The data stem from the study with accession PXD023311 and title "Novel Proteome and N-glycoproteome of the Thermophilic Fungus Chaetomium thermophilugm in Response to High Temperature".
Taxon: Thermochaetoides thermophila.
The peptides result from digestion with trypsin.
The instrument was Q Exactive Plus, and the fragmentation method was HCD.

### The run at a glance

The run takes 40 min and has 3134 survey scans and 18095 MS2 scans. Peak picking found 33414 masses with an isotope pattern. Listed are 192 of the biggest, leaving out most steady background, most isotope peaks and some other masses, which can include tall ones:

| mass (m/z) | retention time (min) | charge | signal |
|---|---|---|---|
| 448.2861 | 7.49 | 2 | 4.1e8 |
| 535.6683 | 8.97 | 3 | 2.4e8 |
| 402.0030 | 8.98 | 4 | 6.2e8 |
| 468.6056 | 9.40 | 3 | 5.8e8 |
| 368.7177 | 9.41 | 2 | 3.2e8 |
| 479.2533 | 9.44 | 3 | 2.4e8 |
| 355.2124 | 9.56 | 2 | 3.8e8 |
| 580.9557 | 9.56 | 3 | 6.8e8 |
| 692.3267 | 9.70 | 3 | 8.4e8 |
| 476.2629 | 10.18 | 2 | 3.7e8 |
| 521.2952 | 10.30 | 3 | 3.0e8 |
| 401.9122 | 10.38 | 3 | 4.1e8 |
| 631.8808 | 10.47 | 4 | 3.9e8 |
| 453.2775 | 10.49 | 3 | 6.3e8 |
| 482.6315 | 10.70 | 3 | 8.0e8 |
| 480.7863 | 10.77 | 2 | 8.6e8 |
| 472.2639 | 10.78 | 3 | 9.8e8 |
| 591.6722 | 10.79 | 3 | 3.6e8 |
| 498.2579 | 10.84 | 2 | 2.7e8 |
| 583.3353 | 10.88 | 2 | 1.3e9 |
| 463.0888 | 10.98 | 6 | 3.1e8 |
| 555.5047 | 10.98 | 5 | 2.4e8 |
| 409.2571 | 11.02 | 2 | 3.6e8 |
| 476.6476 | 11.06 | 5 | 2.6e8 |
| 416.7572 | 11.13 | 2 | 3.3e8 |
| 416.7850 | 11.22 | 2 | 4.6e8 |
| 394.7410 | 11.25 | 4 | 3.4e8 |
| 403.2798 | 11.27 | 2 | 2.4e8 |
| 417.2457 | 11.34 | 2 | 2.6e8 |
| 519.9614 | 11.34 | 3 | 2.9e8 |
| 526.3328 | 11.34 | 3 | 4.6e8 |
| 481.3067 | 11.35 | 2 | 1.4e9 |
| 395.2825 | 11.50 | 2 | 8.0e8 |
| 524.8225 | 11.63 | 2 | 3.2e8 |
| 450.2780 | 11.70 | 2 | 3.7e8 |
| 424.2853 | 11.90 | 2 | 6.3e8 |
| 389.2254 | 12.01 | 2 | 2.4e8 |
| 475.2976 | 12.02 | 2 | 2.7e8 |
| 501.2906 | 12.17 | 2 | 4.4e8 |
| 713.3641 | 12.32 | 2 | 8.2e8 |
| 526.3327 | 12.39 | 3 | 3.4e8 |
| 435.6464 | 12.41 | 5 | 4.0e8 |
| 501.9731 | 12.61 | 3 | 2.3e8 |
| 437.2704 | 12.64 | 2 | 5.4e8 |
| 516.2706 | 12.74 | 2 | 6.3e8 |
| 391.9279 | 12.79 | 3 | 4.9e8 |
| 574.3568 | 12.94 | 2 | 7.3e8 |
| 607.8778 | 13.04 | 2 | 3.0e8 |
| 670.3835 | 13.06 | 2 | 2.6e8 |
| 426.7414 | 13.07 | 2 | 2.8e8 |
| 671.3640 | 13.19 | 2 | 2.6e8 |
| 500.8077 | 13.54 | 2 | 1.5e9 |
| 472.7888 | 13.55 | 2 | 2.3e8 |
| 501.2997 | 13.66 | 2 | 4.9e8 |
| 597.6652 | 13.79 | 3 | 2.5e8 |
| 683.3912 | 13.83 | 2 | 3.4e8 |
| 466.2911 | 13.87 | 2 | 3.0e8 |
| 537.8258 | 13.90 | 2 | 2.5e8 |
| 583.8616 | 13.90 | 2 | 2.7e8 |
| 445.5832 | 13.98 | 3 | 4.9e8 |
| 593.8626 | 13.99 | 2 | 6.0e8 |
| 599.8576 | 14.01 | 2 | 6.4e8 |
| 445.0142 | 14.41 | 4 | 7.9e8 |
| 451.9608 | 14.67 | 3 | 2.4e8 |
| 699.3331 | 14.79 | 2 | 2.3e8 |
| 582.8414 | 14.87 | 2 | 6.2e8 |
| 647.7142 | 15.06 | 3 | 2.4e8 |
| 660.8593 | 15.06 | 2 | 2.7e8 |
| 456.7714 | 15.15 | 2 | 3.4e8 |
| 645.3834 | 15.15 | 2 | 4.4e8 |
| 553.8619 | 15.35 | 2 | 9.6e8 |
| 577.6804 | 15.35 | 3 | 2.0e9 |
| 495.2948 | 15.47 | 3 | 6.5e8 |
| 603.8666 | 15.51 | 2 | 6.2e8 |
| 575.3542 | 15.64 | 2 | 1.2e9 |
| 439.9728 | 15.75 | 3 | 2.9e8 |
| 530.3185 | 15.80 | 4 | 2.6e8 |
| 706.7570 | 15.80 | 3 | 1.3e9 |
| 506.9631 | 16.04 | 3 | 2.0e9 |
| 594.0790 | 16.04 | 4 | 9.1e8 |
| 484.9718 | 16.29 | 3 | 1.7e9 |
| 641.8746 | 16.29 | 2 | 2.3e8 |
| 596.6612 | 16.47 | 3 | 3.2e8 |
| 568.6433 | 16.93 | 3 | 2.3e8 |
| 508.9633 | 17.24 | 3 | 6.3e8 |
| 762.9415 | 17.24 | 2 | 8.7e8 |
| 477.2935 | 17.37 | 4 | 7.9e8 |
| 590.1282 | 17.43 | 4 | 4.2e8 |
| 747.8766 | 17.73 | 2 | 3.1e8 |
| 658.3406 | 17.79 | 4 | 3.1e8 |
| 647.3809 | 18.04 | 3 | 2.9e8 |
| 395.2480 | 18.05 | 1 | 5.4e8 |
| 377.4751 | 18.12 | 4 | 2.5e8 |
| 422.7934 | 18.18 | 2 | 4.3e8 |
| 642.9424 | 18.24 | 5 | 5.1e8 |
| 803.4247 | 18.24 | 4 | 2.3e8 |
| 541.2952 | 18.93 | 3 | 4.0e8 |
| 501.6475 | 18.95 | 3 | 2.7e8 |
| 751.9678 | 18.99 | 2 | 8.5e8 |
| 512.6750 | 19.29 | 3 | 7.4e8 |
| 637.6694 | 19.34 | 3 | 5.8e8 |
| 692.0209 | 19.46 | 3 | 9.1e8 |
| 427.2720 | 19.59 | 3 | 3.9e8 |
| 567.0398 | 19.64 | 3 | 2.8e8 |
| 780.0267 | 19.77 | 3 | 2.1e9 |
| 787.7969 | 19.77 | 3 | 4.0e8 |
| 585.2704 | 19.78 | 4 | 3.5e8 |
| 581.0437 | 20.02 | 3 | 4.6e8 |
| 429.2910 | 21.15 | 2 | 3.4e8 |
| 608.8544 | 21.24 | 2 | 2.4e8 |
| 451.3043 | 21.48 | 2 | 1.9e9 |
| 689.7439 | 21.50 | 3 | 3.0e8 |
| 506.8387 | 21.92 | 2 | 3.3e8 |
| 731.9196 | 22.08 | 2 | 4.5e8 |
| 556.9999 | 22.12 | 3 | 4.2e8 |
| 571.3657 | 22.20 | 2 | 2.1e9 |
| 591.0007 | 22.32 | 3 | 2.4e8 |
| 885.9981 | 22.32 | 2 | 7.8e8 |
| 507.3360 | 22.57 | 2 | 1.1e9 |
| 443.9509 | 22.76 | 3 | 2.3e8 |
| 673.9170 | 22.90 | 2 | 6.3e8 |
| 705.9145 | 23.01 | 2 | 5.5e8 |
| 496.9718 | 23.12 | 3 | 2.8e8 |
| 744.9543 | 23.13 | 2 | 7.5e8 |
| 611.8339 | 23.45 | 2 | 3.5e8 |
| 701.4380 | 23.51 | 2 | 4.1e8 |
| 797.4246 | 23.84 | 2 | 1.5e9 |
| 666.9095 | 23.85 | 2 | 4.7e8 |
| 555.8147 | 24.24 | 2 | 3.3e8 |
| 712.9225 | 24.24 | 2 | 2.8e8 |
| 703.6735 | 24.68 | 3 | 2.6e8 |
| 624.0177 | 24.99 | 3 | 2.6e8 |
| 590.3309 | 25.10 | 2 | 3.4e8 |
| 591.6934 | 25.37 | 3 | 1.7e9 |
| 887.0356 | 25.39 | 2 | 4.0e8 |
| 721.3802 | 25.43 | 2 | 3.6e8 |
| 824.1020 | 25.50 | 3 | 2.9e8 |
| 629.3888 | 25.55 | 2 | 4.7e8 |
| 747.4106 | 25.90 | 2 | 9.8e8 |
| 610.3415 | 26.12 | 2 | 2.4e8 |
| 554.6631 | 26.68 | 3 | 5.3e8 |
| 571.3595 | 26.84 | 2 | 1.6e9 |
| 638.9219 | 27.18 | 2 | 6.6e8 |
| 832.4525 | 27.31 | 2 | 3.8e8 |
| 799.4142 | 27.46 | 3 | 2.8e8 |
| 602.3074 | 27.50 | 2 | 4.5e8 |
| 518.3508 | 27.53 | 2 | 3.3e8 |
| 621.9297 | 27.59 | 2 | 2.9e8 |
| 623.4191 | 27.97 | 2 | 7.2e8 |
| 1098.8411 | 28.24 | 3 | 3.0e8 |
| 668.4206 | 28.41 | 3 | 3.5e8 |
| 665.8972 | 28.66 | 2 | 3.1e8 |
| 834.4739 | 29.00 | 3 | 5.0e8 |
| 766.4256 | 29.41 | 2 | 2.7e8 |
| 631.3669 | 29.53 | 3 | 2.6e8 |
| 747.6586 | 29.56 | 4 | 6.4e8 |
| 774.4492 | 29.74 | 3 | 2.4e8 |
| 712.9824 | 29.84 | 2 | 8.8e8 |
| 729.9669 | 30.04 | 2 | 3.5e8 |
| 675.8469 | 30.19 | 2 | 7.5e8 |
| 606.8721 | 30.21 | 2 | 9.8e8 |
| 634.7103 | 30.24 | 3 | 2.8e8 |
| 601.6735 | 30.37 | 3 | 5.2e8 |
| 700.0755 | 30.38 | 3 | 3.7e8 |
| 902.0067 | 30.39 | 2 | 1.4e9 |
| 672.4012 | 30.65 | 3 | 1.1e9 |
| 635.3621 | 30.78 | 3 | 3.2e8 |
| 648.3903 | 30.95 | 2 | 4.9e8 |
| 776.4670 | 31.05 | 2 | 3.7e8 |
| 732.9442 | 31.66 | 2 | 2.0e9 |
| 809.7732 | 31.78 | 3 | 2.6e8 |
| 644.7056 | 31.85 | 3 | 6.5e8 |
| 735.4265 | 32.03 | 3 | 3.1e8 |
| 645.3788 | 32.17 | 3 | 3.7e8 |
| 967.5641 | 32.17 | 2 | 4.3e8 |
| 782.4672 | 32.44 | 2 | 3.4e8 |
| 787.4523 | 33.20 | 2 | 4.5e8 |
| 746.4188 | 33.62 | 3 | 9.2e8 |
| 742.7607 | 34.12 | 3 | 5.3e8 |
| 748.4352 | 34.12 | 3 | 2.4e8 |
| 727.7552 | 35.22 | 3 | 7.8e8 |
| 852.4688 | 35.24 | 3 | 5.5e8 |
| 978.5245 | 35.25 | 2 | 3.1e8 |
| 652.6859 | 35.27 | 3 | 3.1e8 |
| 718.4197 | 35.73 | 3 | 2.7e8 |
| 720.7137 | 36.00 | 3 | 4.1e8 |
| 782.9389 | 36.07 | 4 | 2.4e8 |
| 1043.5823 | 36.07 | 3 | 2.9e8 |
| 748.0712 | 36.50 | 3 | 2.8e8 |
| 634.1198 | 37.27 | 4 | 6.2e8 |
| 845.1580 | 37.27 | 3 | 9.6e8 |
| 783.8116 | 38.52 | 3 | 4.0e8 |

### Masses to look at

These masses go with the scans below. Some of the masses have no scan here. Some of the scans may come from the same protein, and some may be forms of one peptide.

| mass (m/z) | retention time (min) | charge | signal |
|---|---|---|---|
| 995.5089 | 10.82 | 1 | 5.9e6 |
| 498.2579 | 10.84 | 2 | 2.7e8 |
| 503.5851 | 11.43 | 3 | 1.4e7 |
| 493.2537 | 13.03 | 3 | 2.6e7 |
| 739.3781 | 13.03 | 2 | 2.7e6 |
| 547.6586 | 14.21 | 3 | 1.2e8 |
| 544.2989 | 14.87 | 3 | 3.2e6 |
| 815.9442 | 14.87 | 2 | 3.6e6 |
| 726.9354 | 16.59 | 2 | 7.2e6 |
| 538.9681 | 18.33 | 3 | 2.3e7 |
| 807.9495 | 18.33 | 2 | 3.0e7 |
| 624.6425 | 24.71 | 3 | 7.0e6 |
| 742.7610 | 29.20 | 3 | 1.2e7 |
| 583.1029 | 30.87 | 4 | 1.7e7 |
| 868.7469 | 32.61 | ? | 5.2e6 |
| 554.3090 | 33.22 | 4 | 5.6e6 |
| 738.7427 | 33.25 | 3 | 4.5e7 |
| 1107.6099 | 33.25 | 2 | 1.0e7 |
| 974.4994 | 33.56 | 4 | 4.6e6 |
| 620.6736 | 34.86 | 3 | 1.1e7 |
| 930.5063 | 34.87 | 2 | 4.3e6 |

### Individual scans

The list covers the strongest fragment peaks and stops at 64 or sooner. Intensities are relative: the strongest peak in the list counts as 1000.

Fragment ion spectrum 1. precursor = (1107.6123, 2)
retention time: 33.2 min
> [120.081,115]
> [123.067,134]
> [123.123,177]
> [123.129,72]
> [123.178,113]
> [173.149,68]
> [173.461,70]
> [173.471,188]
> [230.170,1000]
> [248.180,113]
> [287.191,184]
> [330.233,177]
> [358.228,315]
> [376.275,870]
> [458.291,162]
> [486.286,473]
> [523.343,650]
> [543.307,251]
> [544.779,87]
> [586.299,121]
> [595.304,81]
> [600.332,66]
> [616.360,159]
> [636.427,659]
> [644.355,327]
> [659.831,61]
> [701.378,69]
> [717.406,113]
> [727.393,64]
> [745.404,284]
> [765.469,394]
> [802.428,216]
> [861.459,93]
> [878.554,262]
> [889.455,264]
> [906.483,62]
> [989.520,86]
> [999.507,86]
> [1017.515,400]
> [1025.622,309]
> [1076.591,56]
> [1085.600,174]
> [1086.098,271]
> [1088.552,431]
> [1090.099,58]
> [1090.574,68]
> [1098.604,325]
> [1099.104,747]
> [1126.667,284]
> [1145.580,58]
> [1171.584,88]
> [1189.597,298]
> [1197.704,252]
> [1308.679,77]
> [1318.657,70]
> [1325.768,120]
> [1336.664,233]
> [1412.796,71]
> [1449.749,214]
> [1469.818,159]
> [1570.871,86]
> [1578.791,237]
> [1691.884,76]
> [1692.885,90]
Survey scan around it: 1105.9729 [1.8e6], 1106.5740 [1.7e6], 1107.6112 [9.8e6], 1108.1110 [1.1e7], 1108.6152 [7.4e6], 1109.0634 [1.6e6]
Potential peptides:
* [TMT6plex]-GAQGTTGSQATFLELFK[TMT6plex]: near certain, 99%
Interpreted peaks:
  120.081 imm F
  230.170 intact tag
  287.191 b1
  330.233 a2
  358.228 b2
  376.275 y1
  458.291 a3
  486.286 b3
  523.343 y2
  543.307 b4
  616.360 a5
  636.427 y3
  644.355 b5
  717.406 a6
  727.393 b6-H2O
  745.404 b6
  765.469 y4
  802.428 b7
  861.459 a8
  878.554 y5
  889.455 b8
  989.520 a9
  999.507 b9-H2O
  1017.515 b9
  1025.622 y6
  1088.552 b10
  1098.604 parent-H2O^2+
  1099.104 parent-NH3^2+
  1126.667 y7
  1171.584 b11-H2O
  1189.597 b11
  1197.704 y8
  1308.679 a12
  1318.657 b12-H2O
  1325.768 y9
  1336.664 b12
  1412.796 y10
  1449.749 b13
  1469.818 y11
  1570.871 y12
  1578.791 b14
  1691.884 b15
  1692.885 b15 isotope

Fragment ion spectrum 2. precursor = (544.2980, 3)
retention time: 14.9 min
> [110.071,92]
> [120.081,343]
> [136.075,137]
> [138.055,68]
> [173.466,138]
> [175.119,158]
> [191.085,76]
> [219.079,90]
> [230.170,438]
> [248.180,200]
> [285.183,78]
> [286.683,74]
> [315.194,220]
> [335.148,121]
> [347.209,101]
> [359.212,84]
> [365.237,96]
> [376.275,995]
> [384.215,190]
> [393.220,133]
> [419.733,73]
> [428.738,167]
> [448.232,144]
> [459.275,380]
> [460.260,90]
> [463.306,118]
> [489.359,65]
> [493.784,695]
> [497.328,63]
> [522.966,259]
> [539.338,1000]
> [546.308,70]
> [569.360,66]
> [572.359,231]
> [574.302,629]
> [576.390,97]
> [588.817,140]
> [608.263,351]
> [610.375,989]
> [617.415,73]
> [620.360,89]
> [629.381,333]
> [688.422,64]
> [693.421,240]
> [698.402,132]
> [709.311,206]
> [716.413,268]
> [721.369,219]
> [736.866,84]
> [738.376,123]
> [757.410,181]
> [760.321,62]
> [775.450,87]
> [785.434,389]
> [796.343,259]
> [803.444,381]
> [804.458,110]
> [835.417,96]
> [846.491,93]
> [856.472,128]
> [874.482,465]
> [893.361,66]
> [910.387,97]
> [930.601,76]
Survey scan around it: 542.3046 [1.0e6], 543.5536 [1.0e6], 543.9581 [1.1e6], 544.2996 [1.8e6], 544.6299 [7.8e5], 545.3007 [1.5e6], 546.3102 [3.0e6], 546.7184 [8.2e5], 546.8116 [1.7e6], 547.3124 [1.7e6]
Potential peptides:
* [TMT6plex]-TQIGSSAM[Oxidation]AYK[TMT6plex]: near certain, 99%
Interpreted peaks:
  136.075 imm Y
  191.085 int(AM[Oxidation]-CO)
  219.079 int(AM[Oxidation])
  230.170 intact tag
  376.275 y1
  459.275 b2
  522.966 parent-CH4SO^3+
  539.338 y2
  572.359 b3
  610.375 y3
  629.381 b4
  688.422 a5
  698.402 b5-H2O
  716.413 b5
  757.410 y4
  775.450 a6
  785.434 b6-H2O
  803.444 b6
  846.491 a7
  856.472 b7-H2O
  874.482 b7
Probably co-isolated: [TMT6plex]-ETNFNSTC[Carbamidomethyl]IC[Carbamidomethyl]R, charge 3, m/z 544.25; its peaks: y1 175.119, y2 335.148, y3 448.232, b2 460.260, b3 574.302, y4 608.263, y5 709.311, b4 721.369, y6 796.343, b5 835.417, y7 910.387

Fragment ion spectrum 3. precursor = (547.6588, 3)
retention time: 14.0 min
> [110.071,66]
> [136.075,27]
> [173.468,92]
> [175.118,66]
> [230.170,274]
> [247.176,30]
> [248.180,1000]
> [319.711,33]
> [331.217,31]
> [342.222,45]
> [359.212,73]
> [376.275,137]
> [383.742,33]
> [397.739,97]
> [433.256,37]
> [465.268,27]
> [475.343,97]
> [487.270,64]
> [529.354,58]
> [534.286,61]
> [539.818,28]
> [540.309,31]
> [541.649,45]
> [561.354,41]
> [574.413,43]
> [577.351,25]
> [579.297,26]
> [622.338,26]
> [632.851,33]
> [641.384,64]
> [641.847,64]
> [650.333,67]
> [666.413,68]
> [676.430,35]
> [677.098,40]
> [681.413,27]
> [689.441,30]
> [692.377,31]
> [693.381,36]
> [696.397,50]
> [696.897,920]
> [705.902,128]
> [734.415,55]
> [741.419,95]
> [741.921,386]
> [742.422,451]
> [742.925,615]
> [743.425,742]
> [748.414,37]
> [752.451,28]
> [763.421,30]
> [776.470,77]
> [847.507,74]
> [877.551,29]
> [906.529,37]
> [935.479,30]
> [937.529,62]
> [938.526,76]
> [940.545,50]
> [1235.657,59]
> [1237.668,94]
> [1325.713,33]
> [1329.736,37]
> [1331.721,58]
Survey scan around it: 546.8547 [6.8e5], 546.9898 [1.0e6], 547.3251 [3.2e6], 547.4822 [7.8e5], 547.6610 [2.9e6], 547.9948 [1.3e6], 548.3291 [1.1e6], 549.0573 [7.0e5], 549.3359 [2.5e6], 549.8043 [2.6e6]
Potential peptides:
* [TMT6plex]-VLSHQASDVVK[TMT6plex]: very likely, 90%
Interpreted peaks:
  110.071 imm H
  230.170 intact tag
  376.275 y1
  397.739 b5^2+
  433.256 b6^2+
  475.343 y2
  529.354 b3
  534.286 b8^2+
  574.413 y3
  666.413 b4
  689.441 y4
  776.470 y5
  847.507 y6

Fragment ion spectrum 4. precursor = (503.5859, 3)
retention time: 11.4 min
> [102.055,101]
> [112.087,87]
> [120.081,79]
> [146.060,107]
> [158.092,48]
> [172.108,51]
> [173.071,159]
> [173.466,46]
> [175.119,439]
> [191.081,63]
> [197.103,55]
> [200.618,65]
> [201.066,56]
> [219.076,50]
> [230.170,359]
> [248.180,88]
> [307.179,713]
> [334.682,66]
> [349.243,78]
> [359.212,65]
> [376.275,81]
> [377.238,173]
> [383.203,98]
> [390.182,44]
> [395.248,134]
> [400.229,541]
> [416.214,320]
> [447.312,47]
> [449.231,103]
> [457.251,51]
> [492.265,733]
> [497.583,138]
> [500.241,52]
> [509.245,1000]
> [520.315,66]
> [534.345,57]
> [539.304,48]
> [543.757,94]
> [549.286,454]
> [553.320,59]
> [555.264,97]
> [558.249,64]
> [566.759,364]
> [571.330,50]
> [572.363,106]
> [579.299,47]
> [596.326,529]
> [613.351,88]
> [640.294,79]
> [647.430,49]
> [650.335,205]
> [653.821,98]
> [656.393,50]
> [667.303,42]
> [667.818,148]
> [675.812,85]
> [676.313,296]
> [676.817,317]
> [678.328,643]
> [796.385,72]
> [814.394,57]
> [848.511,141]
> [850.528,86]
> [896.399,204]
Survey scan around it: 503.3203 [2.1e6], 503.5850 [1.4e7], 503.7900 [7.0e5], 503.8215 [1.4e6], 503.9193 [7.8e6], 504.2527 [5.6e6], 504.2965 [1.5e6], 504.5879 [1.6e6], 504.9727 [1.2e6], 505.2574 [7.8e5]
Potential peptides: no reliable match

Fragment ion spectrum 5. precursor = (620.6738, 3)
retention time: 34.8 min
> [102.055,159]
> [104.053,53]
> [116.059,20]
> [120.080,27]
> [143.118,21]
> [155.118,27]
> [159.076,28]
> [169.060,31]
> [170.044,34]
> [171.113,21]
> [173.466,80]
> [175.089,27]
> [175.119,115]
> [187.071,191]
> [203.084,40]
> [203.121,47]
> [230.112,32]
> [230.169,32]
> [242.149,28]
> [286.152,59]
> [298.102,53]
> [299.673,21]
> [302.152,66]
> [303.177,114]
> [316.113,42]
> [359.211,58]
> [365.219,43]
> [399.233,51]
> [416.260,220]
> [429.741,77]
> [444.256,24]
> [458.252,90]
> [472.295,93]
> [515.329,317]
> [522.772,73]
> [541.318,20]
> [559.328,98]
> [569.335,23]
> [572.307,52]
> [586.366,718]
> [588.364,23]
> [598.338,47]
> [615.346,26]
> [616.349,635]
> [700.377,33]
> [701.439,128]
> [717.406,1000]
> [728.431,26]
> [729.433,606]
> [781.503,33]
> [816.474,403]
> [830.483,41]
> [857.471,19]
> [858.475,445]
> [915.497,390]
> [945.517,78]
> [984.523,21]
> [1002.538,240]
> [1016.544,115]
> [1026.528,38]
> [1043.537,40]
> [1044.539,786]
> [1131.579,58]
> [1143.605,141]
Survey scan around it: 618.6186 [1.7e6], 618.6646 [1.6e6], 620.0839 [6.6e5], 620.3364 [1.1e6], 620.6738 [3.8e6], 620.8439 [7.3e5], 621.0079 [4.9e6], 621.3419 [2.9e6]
Potential peptides:
* [TMT6plex]-EISGLEGEVMAVLQR: near certain, 99%
Interpreted peaks:
  102.055 imm E
  104.053 imm M
  143.118 int(GL-CO)
  159.076 int(EG-CO)
  169.060 int(EG-H2O)
  171.113 int(GL)
  175.089 int(MA-CO)
  175.119 y1
  187.071 int(EG)
  203.084 int(MA)
  230.169 intact tag
  242.149 int(LQ)
  286.152 y2-NH3
  298.102 int(EGE-H2O)
  302.152 int(VMA)
  303.177 y2
  316.113 int(EGE)
  359.211 b1
  399.233 y3-NH3
  416.260 y3
  472.295 b2
  515.329 y4
  541.318 b3-H2O
  559.328 b3
  569.335 y5-NH3
  586.366 y5
  598.338 b4-H2O
  616.349 b4
  700.377 y6-NH3
  701.439 a5
  717.406 y6
  729.433 b5
  816.474 y7
  830.483 a6
  858.475 b6
  915.497 b7
  945.517 y8
  984.523 y9-H2O
  1002.538 y9
  1016.544 a8
  1026.528 b8-H2O
  1044.539 b8
  1131.579 y10
  1143.605 b9

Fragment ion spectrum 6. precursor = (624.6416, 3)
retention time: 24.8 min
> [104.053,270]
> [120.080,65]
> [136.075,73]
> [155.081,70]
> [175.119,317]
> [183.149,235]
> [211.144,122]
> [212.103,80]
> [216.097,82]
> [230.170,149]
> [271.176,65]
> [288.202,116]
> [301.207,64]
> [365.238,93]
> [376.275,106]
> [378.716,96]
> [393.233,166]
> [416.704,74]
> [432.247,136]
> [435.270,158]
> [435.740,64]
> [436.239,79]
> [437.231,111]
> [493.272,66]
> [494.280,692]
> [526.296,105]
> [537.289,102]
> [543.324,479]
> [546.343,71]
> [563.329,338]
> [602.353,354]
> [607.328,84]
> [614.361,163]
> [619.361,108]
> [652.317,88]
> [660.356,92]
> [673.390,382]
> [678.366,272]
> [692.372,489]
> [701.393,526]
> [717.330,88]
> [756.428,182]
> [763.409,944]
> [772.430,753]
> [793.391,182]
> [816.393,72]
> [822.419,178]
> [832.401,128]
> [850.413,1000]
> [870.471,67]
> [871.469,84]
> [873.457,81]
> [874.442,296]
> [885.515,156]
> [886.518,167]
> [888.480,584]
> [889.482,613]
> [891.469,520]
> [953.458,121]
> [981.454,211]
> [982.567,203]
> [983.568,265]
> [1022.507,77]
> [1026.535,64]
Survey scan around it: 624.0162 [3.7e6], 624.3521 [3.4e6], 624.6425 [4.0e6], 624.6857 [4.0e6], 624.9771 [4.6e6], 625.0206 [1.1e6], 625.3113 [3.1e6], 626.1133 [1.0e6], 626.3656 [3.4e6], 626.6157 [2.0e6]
Potential peptides:
* [TMT6plex]-YTPSN[Deamidated]GMQAEQFLR: near certain, 99%
Interpreted peaks:
  104.053 imm M
  120.080 imm F
  136.075 imm Y
  175.119 y1
  230.170 intact tag
  271.176 y2-NH3
  288.202 y2
  365.238 a1
  393.233 b1
  435.270 y3
  437.231 y7-H2O^2+
  494.280 b2
  563.329 y4
  660.356 b4-H2O
  678.366 b4
  692.372 y5
  763.409 y6
  793.391 b5
  822.419 a6
  832.401 b6-H2O
  850.413 b6
  873.457 y7-H2O
  874.442 y7-NH3
  891.469 y7
  953.458 a7
  981.454 b7
  1022.507 y8

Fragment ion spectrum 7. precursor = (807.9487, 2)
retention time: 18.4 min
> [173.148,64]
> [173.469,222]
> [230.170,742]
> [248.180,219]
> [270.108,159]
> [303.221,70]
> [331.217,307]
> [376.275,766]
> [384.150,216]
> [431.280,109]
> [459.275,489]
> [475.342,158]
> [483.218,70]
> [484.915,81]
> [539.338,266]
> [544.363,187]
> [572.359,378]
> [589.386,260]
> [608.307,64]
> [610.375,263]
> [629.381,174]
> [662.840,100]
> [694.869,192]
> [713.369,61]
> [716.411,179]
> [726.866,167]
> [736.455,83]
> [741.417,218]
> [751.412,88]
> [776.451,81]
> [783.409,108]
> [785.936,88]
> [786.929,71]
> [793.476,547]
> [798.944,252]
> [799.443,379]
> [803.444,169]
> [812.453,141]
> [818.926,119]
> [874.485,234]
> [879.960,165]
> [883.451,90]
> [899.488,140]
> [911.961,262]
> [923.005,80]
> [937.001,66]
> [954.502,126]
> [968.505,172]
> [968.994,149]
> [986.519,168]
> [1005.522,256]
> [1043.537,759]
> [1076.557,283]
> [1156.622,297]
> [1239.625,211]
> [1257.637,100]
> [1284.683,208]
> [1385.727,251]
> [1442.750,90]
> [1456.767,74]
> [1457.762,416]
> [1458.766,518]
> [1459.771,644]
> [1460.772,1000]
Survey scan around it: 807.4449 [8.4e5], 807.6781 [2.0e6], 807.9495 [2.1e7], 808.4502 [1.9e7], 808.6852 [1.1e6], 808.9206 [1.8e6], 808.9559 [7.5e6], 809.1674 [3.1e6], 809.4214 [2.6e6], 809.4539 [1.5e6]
Against scan 2, this peptide measures about 15.99 Da lighter. The peaks in common include scan 2's b3, b4, b5, b6, b7, y1, y2 and y3. Shifted by that mass: that scan's y4 to 741.417.
Potential peptides:
* [TMT6plex]-TQIGSSAMAYK[TMT6plex]: near certain, 99%
Interpreted peaks:
  230.170 intact tag
  303.221 a1
  331.217 b1
  376.275 y1
  431.280 a2
  459.275 b2
  539.338 y2
  544.363 a3
  572.359 b3
  610.375 y3
  629.381 b4
  716.411 b5
  741.417 y4
  798.944 parent-H2O^2+
  799.443 parent-NH3^2+
  803.444 b6
  812.453 y5
  874.485 b7
  899.488 y6
  968.505 y7-H2O
  986.519 y7
  1005.522 b8
  1043.537 y8
  1076.557 b9
  1156.622 y9
  1239.625 b10
  1284.683 y10

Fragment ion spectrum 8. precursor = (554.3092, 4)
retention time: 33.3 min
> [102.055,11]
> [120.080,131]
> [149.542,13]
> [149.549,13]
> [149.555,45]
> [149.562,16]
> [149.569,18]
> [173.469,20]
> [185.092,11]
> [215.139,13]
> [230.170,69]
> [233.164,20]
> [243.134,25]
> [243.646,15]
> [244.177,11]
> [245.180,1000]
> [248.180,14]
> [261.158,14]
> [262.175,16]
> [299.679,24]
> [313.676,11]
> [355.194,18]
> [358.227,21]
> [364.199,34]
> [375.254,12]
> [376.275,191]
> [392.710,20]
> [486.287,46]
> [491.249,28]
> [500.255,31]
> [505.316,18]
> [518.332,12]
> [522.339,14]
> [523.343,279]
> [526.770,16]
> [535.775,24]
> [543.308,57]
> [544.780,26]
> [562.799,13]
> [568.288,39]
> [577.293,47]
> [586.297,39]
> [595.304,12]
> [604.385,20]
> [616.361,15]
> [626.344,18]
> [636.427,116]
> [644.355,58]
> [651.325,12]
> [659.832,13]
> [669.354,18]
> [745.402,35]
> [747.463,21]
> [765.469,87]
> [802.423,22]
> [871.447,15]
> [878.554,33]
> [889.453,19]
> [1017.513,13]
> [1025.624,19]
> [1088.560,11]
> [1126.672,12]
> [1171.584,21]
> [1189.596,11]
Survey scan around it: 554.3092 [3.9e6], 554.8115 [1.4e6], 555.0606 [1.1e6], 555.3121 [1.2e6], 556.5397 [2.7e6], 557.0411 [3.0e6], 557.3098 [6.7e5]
The same neutral mass as scan 1, at another charge and at about the same time. Shared peaks include scan 1's b11, y1, y2, y3, y4, y5, y6 and y7.
Potential peptides:
* [TMT6plex]-GAQGTTGSQATFLELFK[TMT6plex]: near certain, 99%
Interpreted peaks:
  102.055 imm E
  120.080 imm F
  215.139 int(LE-CO)
  230.170 intact tag
  233.164 int(FL-CO)
  243.134 int(LE)
  261.158 int(FL)
  262.175 y2^2+
  358.227 b2
  376.275 y1
  486.287 b3
  491.249 int(TFLE)
  523.343 y2
  543.308 b4
  616.361 a5
  626.344 b5-H2O
  636.427 y3
  644.355 b5
  745.402 b6
  747.463 y4-H2O
  765.469 y4
  802.423 b7
  871.447 b8-H2O
  878.554 y5
  889.453 b8
  1017.513 b9
  1025.624 y6
  1088.560 b10
  1126.672 y7
  1171.584 b11-H2O
  1189.596 b11

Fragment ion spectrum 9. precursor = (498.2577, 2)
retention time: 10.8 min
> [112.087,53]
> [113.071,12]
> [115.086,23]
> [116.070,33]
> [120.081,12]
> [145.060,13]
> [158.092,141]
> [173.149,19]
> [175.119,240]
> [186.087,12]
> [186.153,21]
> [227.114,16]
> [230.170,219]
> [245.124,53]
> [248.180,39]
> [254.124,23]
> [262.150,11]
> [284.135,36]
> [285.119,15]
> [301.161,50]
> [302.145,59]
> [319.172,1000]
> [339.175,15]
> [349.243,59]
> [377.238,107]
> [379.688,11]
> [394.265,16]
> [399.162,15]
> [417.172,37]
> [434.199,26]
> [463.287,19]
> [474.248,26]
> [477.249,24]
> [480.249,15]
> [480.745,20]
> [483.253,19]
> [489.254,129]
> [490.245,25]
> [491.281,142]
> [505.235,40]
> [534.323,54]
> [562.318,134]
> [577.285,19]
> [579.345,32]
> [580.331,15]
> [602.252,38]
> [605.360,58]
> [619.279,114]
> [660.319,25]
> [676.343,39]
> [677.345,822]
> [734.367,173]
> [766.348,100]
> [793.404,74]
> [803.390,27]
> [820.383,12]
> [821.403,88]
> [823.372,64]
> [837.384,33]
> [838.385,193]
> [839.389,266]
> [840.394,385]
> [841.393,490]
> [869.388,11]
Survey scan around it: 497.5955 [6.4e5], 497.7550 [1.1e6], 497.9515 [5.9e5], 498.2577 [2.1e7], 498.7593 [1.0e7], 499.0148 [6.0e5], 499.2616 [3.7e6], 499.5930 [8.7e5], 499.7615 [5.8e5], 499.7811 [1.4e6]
Potential peptides:
* [TMT6plex]-FNADGSR: near certain, 99%
Interpreted peaks:
  112.087 imm R-NH3
  120.081 imm F
  145.060 int(GS)
  158.092 y1-NH3
  175.119 y1
  186.087 int(NA)
  230.170 intact tag
  245.124 y2-NH3
  262.150 y2
  301.161 y3-H2O
  302.145 y3-NH3
  319.172 y3
  349.243 a1
  377.238 b1
  417.172 y4-NH3
  434.199 y4
  463.287 a2
  489.254 parent-H2O^2+
  491.281 b2
  505.235 y5
  534.323 a3
  562.318 b3
  602.252 y6-NH3
  619.279 y6
  660.319 b4-NH3
  677.345 b4
  734.367 b5
  793.404 a6
  803.390 b6-H2O
  821.403 b6

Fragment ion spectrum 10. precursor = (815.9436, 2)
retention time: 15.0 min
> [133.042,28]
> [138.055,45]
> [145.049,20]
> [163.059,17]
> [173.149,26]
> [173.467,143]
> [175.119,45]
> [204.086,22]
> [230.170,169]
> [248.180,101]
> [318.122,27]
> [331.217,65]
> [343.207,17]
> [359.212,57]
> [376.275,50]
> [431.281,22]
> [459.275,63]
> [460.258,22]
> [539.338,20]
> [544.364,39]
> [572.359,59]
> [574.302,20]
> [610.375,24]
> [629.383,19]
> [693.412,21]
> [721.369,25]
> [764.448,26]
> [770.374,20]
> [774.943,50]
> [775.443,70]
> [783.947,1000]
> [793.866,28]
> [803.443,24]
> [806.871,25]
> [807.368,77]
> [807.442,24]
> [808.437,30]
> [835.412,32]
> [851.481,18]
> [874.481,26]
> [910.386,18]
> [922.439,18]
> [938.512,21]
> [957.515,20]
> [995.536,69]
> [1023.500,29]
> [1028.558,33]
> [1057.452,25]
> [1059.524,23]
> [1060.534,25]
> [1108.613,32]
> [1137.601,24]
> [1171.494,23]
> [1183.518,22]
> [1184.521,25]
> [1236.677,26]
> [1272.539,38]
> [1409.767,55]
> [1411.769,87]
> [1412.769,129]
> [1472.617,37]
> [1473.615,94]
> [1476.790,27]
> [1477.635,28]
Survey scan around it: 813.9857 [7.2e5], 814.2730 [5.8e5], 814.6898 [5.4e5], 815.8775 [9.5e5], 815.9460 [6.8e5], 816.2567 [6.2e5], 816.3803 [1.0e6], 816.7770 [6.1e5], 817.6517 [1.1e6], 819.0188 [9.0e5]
The same neutral mass as scan 2, at another charge and at about the same time. The peaks in common include scan 2's b2, b3, b4, b6, b7, y1, y2 and y3.
Potential peptides:
* [TMT6plex]-TQIGSSAM[Oxidation]AYK[TMT6plex]: very likely, 90%
Interpreted peaks:
  230.170 intact tag
  331.217 b1
  376.275 y1
  431.281 a2
  459.275 b2
  539.338 y2
  544.364 a3
  572.359 b3
  610.375 y3
  629.383 b4
  693.412 y4-CH4SO
  764.448 y5-CH4SO
  783.947 parent-CH4SO^2+
  803.443 b6
  851.481 y6-CH4SO
  874.481 b7
  938.512 y7-CH4SO
  957.515 b8-CH4SO
  995.536 y8-CH4SO
  1028.558 b9-CH4SO
  1059.524 y8
  1060.534 y8 isotope
  1108.613 y9-CH4SO
  1236.677 y10-CH4SO
Probably co-isolated: [TMT6plex]-ETNFNSTC[Carbamidomethyl]IC[Carbamidomethyl]R, charge 2, m/z 815.88; its peaks: y1 175.119, b2 460.258, b3 574.302, b4 721.369, b5 835.412, y7 910.386, b6 922.439, y8 1057.452, y9 1171.494, b8 1183.518, y10 1272.539

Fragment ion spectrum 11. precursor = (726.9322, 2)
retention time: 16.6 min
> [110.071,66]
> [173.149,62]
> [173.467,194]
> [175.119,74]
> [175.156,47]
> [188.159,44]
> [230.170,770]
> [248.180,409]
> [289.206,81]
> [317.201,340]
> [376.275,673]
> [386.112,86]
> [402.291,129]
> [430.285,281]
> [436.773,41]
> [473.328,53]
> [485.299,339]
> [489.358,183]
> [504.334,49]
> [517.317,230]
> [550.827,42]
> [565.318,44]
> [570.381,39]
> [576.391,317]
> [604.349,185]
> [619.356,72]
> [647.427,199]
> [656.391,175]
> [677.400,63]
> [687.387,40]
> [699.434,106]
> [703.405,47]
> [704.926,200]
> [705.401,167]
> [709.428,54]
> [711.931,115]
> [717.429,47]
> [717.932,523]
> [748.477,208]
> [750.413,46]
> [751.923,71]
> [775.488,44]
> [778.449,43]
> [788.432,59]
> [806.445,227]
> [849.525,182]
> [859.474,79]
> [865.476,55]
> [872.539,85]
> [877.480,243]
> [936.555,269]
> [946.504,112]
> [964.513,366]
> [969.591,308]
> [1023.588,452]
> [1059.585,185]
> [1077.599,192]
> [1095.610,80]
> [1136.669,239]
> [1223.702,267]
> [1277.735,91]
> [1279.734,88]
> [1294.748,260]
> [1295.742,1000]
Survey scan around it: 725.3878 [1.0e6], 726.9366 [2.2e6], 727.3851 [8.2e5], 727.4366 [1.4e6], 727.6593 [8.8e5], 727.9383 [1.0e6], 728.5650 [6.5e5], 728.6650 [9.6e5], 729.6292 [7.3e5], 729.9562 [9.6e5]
Potential peptides:
* [TMT6plex]-SLSSTTASIK[TMT6plex]: very likely, 90%
Interpreted peaks:
  230.170 intact tag
  289.206 a1
  317.201 b1
  376.275 y1
  402.291 a2
  430.285 b2
  489.358 y2
  517.317 b3
  576.391 y3
  604.349 b4
  647.427 y4
  677.400 a5
  687.387 b5-H2O
  705.401 b5
  717.932 parent-H2O^2+
  748.477 y5
  778.449 a6
  788.432 b6-H2O
  806.445 b6
  849.525 y6
  859.474 b7-H2O
  877.480 b7
  936.555 y7
  946.504 b8-H2O
  964.513 b8
  1023.588 y8
  1059.585 b9-H2O
  1077.599 b9
  1136.669 y9

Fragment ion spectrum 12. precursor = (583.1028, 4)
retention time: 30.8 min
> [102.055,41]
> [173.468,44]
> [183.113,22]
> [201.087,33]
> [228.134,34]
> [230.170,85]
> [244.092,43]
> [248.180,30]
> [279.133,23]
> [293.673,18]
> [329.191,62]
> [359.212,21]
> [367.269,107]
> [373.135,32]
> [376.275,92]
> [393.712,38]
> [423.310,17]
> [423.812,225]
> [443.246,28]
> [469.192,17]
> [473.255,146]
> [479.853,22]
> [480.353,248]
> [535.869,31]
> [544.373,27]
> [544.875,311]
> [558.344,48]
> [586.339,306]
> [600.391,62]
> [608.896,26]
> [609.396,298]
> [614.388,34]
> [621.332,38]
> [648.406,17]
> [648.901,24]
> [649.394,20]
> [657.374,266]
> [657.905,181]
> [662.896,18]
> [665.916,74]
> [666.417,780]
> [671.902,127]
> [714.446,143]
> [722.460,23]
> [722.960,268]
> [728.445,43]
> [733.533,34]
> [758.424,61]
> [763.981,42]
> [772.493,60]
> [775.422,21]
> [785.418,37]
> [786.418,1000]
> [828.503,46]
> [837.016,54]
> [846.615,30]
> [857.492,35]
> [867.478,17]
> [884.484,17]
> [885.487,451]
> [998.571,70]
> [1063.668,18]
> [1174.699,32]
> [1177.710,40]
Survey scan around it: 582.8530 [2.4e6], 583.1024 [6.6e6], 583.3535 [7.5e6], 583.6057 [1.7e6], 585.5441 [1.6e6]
Potential peptides:
* [TMT6plex]-ENLAEVLNEEIIK[TMT6plex]K[TMT6plex]: near certain, 99%
Interpreted peaks:
  102.055 imm E
  201.087 int(AE)
  228.134 int(NL)
  230.170 intact tag
  244.092 int(NE)
  359.212 b1
  367.269 y2^2+
  373.135 int(NEE)
  376.275 y1
  423.812 y3^2+
  473.255 b2
  480.353 y4^2+
  535.869 y5-H2O^2+
  544.875 y5^2+
  558.344 y10^3+
  586.339 b3
  600.391 y6-H2O^2+
  609.396 y6^2+
  657.374 b4
  657.905 y7-NH3^2+
  666.417 y7^2+
  714.446 y8-NH3^2+
  722.960 y8^2+
  733.533 y2
  758.424 a5
  763.981 y9-NH3^2+
  772.493 y9^2+
  786.418 b5
  828.503 y10-NH3^2+
  837.016 y10^2+
  846.615 y3
  857.492 a6
  867.478 b6-H2O
  885.487 b6
  998.571 b7

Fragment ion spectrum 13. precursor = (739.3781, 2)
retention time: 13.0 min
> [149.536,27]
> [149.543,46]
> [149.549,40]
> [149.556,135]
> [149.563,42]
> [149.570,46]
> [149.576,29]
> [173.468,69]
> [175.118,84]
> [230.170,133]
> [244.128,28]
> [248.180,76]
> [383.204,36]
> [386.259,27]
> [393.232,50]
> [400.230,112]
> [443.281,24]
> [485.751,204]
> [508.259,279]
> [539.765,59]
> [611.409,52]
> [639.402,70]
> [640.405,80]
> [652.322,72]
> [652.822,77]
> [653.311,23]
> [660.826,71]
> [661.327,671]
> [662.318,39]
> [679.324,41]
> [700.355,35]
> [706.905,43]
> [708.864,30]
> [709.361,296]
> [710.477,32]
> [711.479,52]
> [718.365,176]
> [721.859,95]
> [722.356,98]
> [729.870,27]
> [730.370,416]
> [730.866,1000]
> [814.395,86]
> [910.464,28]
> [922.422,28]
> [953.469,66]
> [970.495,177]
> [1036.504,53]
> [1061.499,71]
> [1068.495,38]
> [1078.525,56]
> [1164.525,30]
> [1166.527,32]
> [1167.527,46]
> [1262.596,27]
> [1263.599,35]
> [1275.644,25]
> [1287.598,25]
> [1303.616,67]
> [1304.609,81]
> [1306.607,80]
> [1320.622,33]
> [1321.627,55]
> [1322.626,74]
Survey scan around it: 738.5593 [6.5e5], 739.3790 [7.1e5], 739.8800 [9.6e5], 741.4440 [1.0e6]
Potential peptides:
* [TMT6plex]-YN[Deamidated]GNWGRPQR: near certain, 99%
Interpreted peaks:
  175.118 y1
  230.170 intact tag
  383.204 y3-NH3
  393.232 b1
  400.230 y3
  485.751 y8^2+
  508.259 b2
  539.765 b7^2+
  652.322 b9^2+
  652.822 b9^2+ isotope
  679.324 b4
  730.370 parent-H2O^2+
  730.866 parent-NH3^2+
  922.422 b6
  953.469 y8-NH3
  970.495 y8
  1061.499 b7-NH3
  1068.495 y9-NH3
  1078.525 b7

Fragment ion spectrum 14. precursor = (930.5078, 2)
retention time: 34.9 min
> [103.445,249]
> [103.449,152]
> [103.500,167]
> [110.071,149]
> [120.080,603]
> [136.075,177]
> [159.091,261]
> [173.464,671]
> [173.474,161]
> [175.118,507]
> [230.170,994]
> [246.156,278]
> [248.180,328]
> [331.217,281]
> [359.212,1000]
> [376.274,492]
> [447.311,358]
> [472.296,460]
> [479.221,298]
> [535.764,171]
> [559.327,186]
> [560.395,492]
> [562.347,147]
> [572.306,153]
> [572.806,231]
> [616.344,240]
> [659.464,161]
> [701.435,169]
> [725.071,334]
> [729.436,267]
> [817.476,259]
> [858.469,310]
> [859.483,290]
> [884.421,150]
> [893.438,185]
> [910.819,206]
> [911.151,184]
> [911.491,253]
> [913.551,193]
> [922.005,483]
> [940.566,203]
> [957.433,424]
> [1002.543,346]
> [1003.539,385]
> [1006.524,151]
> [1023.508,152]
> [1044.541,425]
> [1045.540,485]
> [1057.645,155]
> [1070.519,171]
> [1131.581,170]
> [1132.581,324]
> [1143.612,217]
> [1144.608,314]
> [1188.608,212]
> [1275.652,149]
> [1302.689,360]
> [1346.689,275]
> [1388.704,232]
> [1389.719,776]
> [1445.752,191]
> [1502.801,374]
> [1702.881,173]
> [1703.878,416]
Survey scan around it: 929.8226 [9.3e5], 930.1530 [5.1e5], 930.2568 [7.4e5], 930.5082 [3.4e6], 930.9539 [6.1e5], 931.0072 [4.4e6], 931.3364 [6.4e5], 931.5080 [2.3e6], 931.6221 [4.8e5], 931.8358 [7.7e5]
Same neutral mass as scan 5, in a different charge state and at about the same time. Shared peaks include that scan's b4, b5, b6, b8, b9, y1, y9 and y10.
Potential peptides:
* [TMT6plex]-EISGLEGEVMAVLQR: near certain, 99%
Interpreted peaks:
  175.118 y1
  230.170 intact tag
  331.217 a1
  359.212 b1
  472.296 b2
  559.327 b3
  616.344 b4
  701.435 a5
  729.436 b5
  858.469 b6
  922.005 parent-NH3^2+
  1002.543 y9
  1003.539 y9 isotope
  1044.541 b8
  1045.540 b8 isotope
  1131.581 y10
  1143.612 b9
  1388.704 y13

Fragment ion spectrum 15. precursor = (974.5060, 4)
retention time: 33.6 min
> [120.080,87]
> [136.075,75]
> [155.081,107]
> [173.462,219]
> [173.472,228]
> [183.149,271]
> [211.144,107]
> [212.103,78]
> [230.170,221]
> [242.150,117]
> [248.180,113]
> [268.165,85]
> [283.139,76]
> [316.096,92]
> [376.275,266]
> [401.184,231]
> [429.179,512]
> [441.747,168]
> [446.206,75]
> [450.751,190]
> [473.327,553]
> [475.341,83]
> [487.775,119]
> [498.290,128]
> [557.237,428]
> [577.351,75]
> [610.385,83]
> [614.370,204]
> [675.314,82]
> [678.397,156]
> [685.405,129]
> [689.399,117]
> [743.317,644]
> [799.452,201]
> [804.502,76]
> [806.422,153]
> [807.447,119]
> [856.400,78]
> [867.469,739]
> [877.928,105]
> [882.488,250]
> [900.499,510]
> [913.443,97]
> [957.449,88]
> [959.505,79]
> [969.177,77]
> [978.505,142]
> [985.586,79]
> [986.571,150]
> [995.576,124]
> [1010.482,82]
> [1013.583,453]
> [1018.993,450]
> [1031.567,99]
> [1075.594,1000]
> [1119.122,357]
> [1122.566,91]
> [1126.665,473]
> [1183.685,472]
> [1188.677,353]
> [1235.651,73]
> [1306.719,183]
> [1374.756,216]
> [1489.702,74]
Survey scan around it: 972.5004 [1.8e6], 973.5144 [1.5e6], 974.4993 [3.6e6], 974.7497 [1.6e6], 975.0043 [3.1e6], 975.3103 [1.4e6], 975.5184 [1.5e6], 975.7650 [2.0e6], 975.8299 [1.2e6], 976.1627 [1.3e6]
Potential peptides:
* [TMT6plex]-VGIDANTILGPIMAFDPNASC[Carbamidomethyl]NSPTLQPC[Carbamidomethyl]HPK[TMT6plex] isolated at M+1: very likely, 90%
Interpreted peaks:
  120.080 imm F
  155.081 int(GP)
  183.149 int(PI-CO)
  211.144 int(PI)
  212.103 int(PN)
  230.170 intact tag
  242.150 int(LQ)
  268.165 int(LGP)
  283.139 int(PNA)
  376.275 y1
  473.327 y2
  610.385 y3
  614.370 b4
  675.314 int(PIMAFD)
  685.405 b5
  799.452 b6
  867.469 y5
  877.928 y13^2+
  882.488 b7-H2O
  900.499 b7
  913.443 y14^2+
  978.505 y6-NH3
  985.586 a8
  995.576 b8-H2O
  1010.482 y16-NH3^2+
  1013.583 b8
  1018.993 y16^2+
  1126.665 b9
  1183.685 b10
  1306.719 y9

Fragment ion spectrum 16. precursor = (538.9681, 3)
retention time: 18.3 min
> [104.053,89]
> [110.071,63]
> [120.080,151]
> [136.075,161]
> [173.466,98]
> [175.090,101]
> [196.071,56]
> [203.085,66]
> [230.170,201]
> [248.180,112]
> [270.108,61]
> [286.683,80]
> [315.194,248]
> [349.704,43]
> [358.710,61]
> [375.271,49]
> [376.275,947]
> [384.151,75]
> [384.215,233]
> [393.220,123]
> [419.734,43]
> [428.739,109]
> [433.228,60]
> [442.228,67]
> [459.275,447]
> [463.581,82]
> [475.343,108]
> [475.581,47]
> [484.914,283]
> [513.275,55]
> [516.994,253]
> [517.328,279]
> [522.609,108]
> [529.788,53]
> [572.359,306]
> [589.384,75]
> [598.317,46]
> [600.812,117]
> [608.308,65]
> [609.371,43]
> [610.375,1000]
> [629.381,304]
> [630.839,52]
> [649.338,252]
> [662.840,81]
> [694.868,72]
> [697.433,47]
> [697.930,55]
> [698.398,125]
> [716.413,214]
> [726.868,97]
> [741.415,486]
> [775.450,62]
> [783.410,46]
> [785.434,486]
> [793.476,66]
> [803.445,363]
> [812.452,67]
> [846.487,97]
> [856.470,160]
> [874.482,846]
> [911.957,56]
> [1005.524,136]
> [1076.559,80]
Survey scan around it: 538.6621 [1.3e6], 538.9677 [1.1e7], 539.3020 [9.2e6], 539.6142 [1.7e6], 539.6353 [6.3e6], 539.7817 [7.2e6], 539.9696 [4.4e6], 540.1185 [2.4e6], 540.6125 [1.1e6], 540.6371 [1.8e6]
Same neutral mass as scan 7, at another charge and at about the same time. The peaks in common include scan 7's b6, b7, b8, b9, y1, y3, y4 and y5.
Potential peptides:
* [TMT6plex]-TQIGSSAMAYK[TMT6plex]: near certain, 99%
Interpreted peaks:
  104.053 imm M
  136.075 imm Y
  175.090 int(AM-CO)
  203.085 int(AM)
  230.170 intact tag
  376.275 y1
  459.275 b2
  572.359 b3
  610.375 y3
  629.381 b4
  698.398 b5-H2O
  716.413 b5
  741.415 y4
  775.450 a6
  785.434 b6-H2O
  803.445 b6
  812.452 y5
  846.487 a7
  856.470 b7-H2O
  874.482 b7
  1005.524 b8
  1076.559 b9

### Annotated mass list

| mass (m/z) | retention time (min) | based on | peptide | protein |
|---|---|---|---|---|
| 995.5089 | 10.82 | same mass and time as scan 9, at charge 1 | [TMT6plex]-FNADGSR | Glucoamylase (G0S3E5) |
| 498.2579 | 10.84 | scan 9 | [TMT6plex]-FNADGSR | Glucoamylase (G0S3E5) |
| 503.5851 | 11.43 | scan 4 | no label | - |
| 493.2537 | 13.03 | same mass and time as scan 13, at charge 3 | [TMT6plex]-YN[Deamidated]GNWGRPQR | Glucoamylase (G0S3E5) |
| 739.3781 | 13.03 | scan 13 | [TMT6plex]-YN[Deamidated]GNWGRPQR | Glucoamylase (G0S3E5) |
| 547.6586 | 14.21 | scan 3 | [TMT6plex]-VLSHQASDVVK[TMT6plex] | Adenylosuccinate lyase (G0S543) |
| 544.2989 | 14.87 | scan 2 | [TMT6plex]-TQIGSSAM[Oxidation]AYK[TMT6plex] | Adenylosuccinate lyase (G0S543) |
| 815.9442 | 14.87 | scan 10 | [TMT6plex]-TQIGSSAM[Oxidation]AYK[TMT6plex] | Adenylosuccinate lyase (G0S543) |
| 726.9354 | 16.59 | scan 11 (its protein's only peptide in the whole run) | [TMT6plex]-SLSSTTASIK[TMT6plex] | Uncharacterized protein (G0RXS0) (rests on one peptide) |
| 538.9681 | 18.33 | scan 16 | [TMT6plex]-TQIGSSAMAYK[TMT6plex] | Adenylosuccinate lyase (G0S543) |
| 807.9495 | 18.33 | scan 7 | [TMT6plex]-TQIGSSAMAYK[TMT6plex] | Adenylosuccinate lyase (G0S543) |
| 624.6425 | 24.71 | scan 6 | [TMT6plex]-YTPSN[Deamidated]GMQAEQFLR | Glucoamylase (G0S3E5) |
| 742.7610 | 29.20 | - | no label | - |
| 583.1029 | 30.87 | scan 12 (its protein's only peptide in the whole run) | [TMT6plex]-ENLAEVLNEEIIK[TMT6plex]K[TMT6plex] | Tyrosine--tRNA ligase (G0S9B8) (rests on one peptide) |
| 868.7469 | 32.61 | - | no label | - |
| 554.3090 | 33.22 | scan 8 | [TMT6plex]-GAQGTTGSQATFLELFK[TMT6plex] | Adenylosuccinate lyase (G0S543) |
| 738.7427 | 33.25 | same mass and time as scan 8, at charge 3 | [TMT6plex]-GAQGTTGSQATFLELFK[TMT6plex] | Adenylosuccinate lyase (G0S543) |
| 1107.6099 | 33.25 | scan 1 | [TMT6plex]-GAQGTTGSQATFLELFK[TMT6plex] | Adenylosuccinate lyase (G0S543) |
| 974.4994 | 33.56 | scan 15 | [TMT6plex]-VGIDANTILGPIMAFDPNASC[Carbamidomethyl]NSPTLQPC[Carbamidomethyl]HPK[TMT6plex] isolated at M+1 | Glucoamylase (G0S3E5) |
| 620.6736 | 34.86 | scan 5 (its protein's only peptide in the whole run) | [TMT6plex]-EISGLEGEVMAVLQR | E3 ubiquitin-protein ligase CHIP (G0S7A9) (rests on one peptide) |
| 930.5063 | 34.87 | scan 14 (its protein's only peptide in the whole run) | [TMT6plex]-EISGLEGEVMAVLQR | E3 ubiquitin-protein ligase CHIP (G0S7A9) (rests on one peptide) |

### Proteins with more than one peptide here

- Scans 1, 2, 3, 7, 8, 10 and 16: 3 peptides of Adenylosuccinate lyase (CTHT_0024020, G0S543, Chaetomium thermophilum). These scans cover residues 193-209, 281-291 and 401-411 of its 482 residues.
- Scans 6, 9, 13 and 15: 4 peptides of Glucoamylase (CTHT_0020730, G0S3E5, Chaetomium thermophilum). These scans cover residues 167-183, 306-337 and 455-468 of its 663 residues.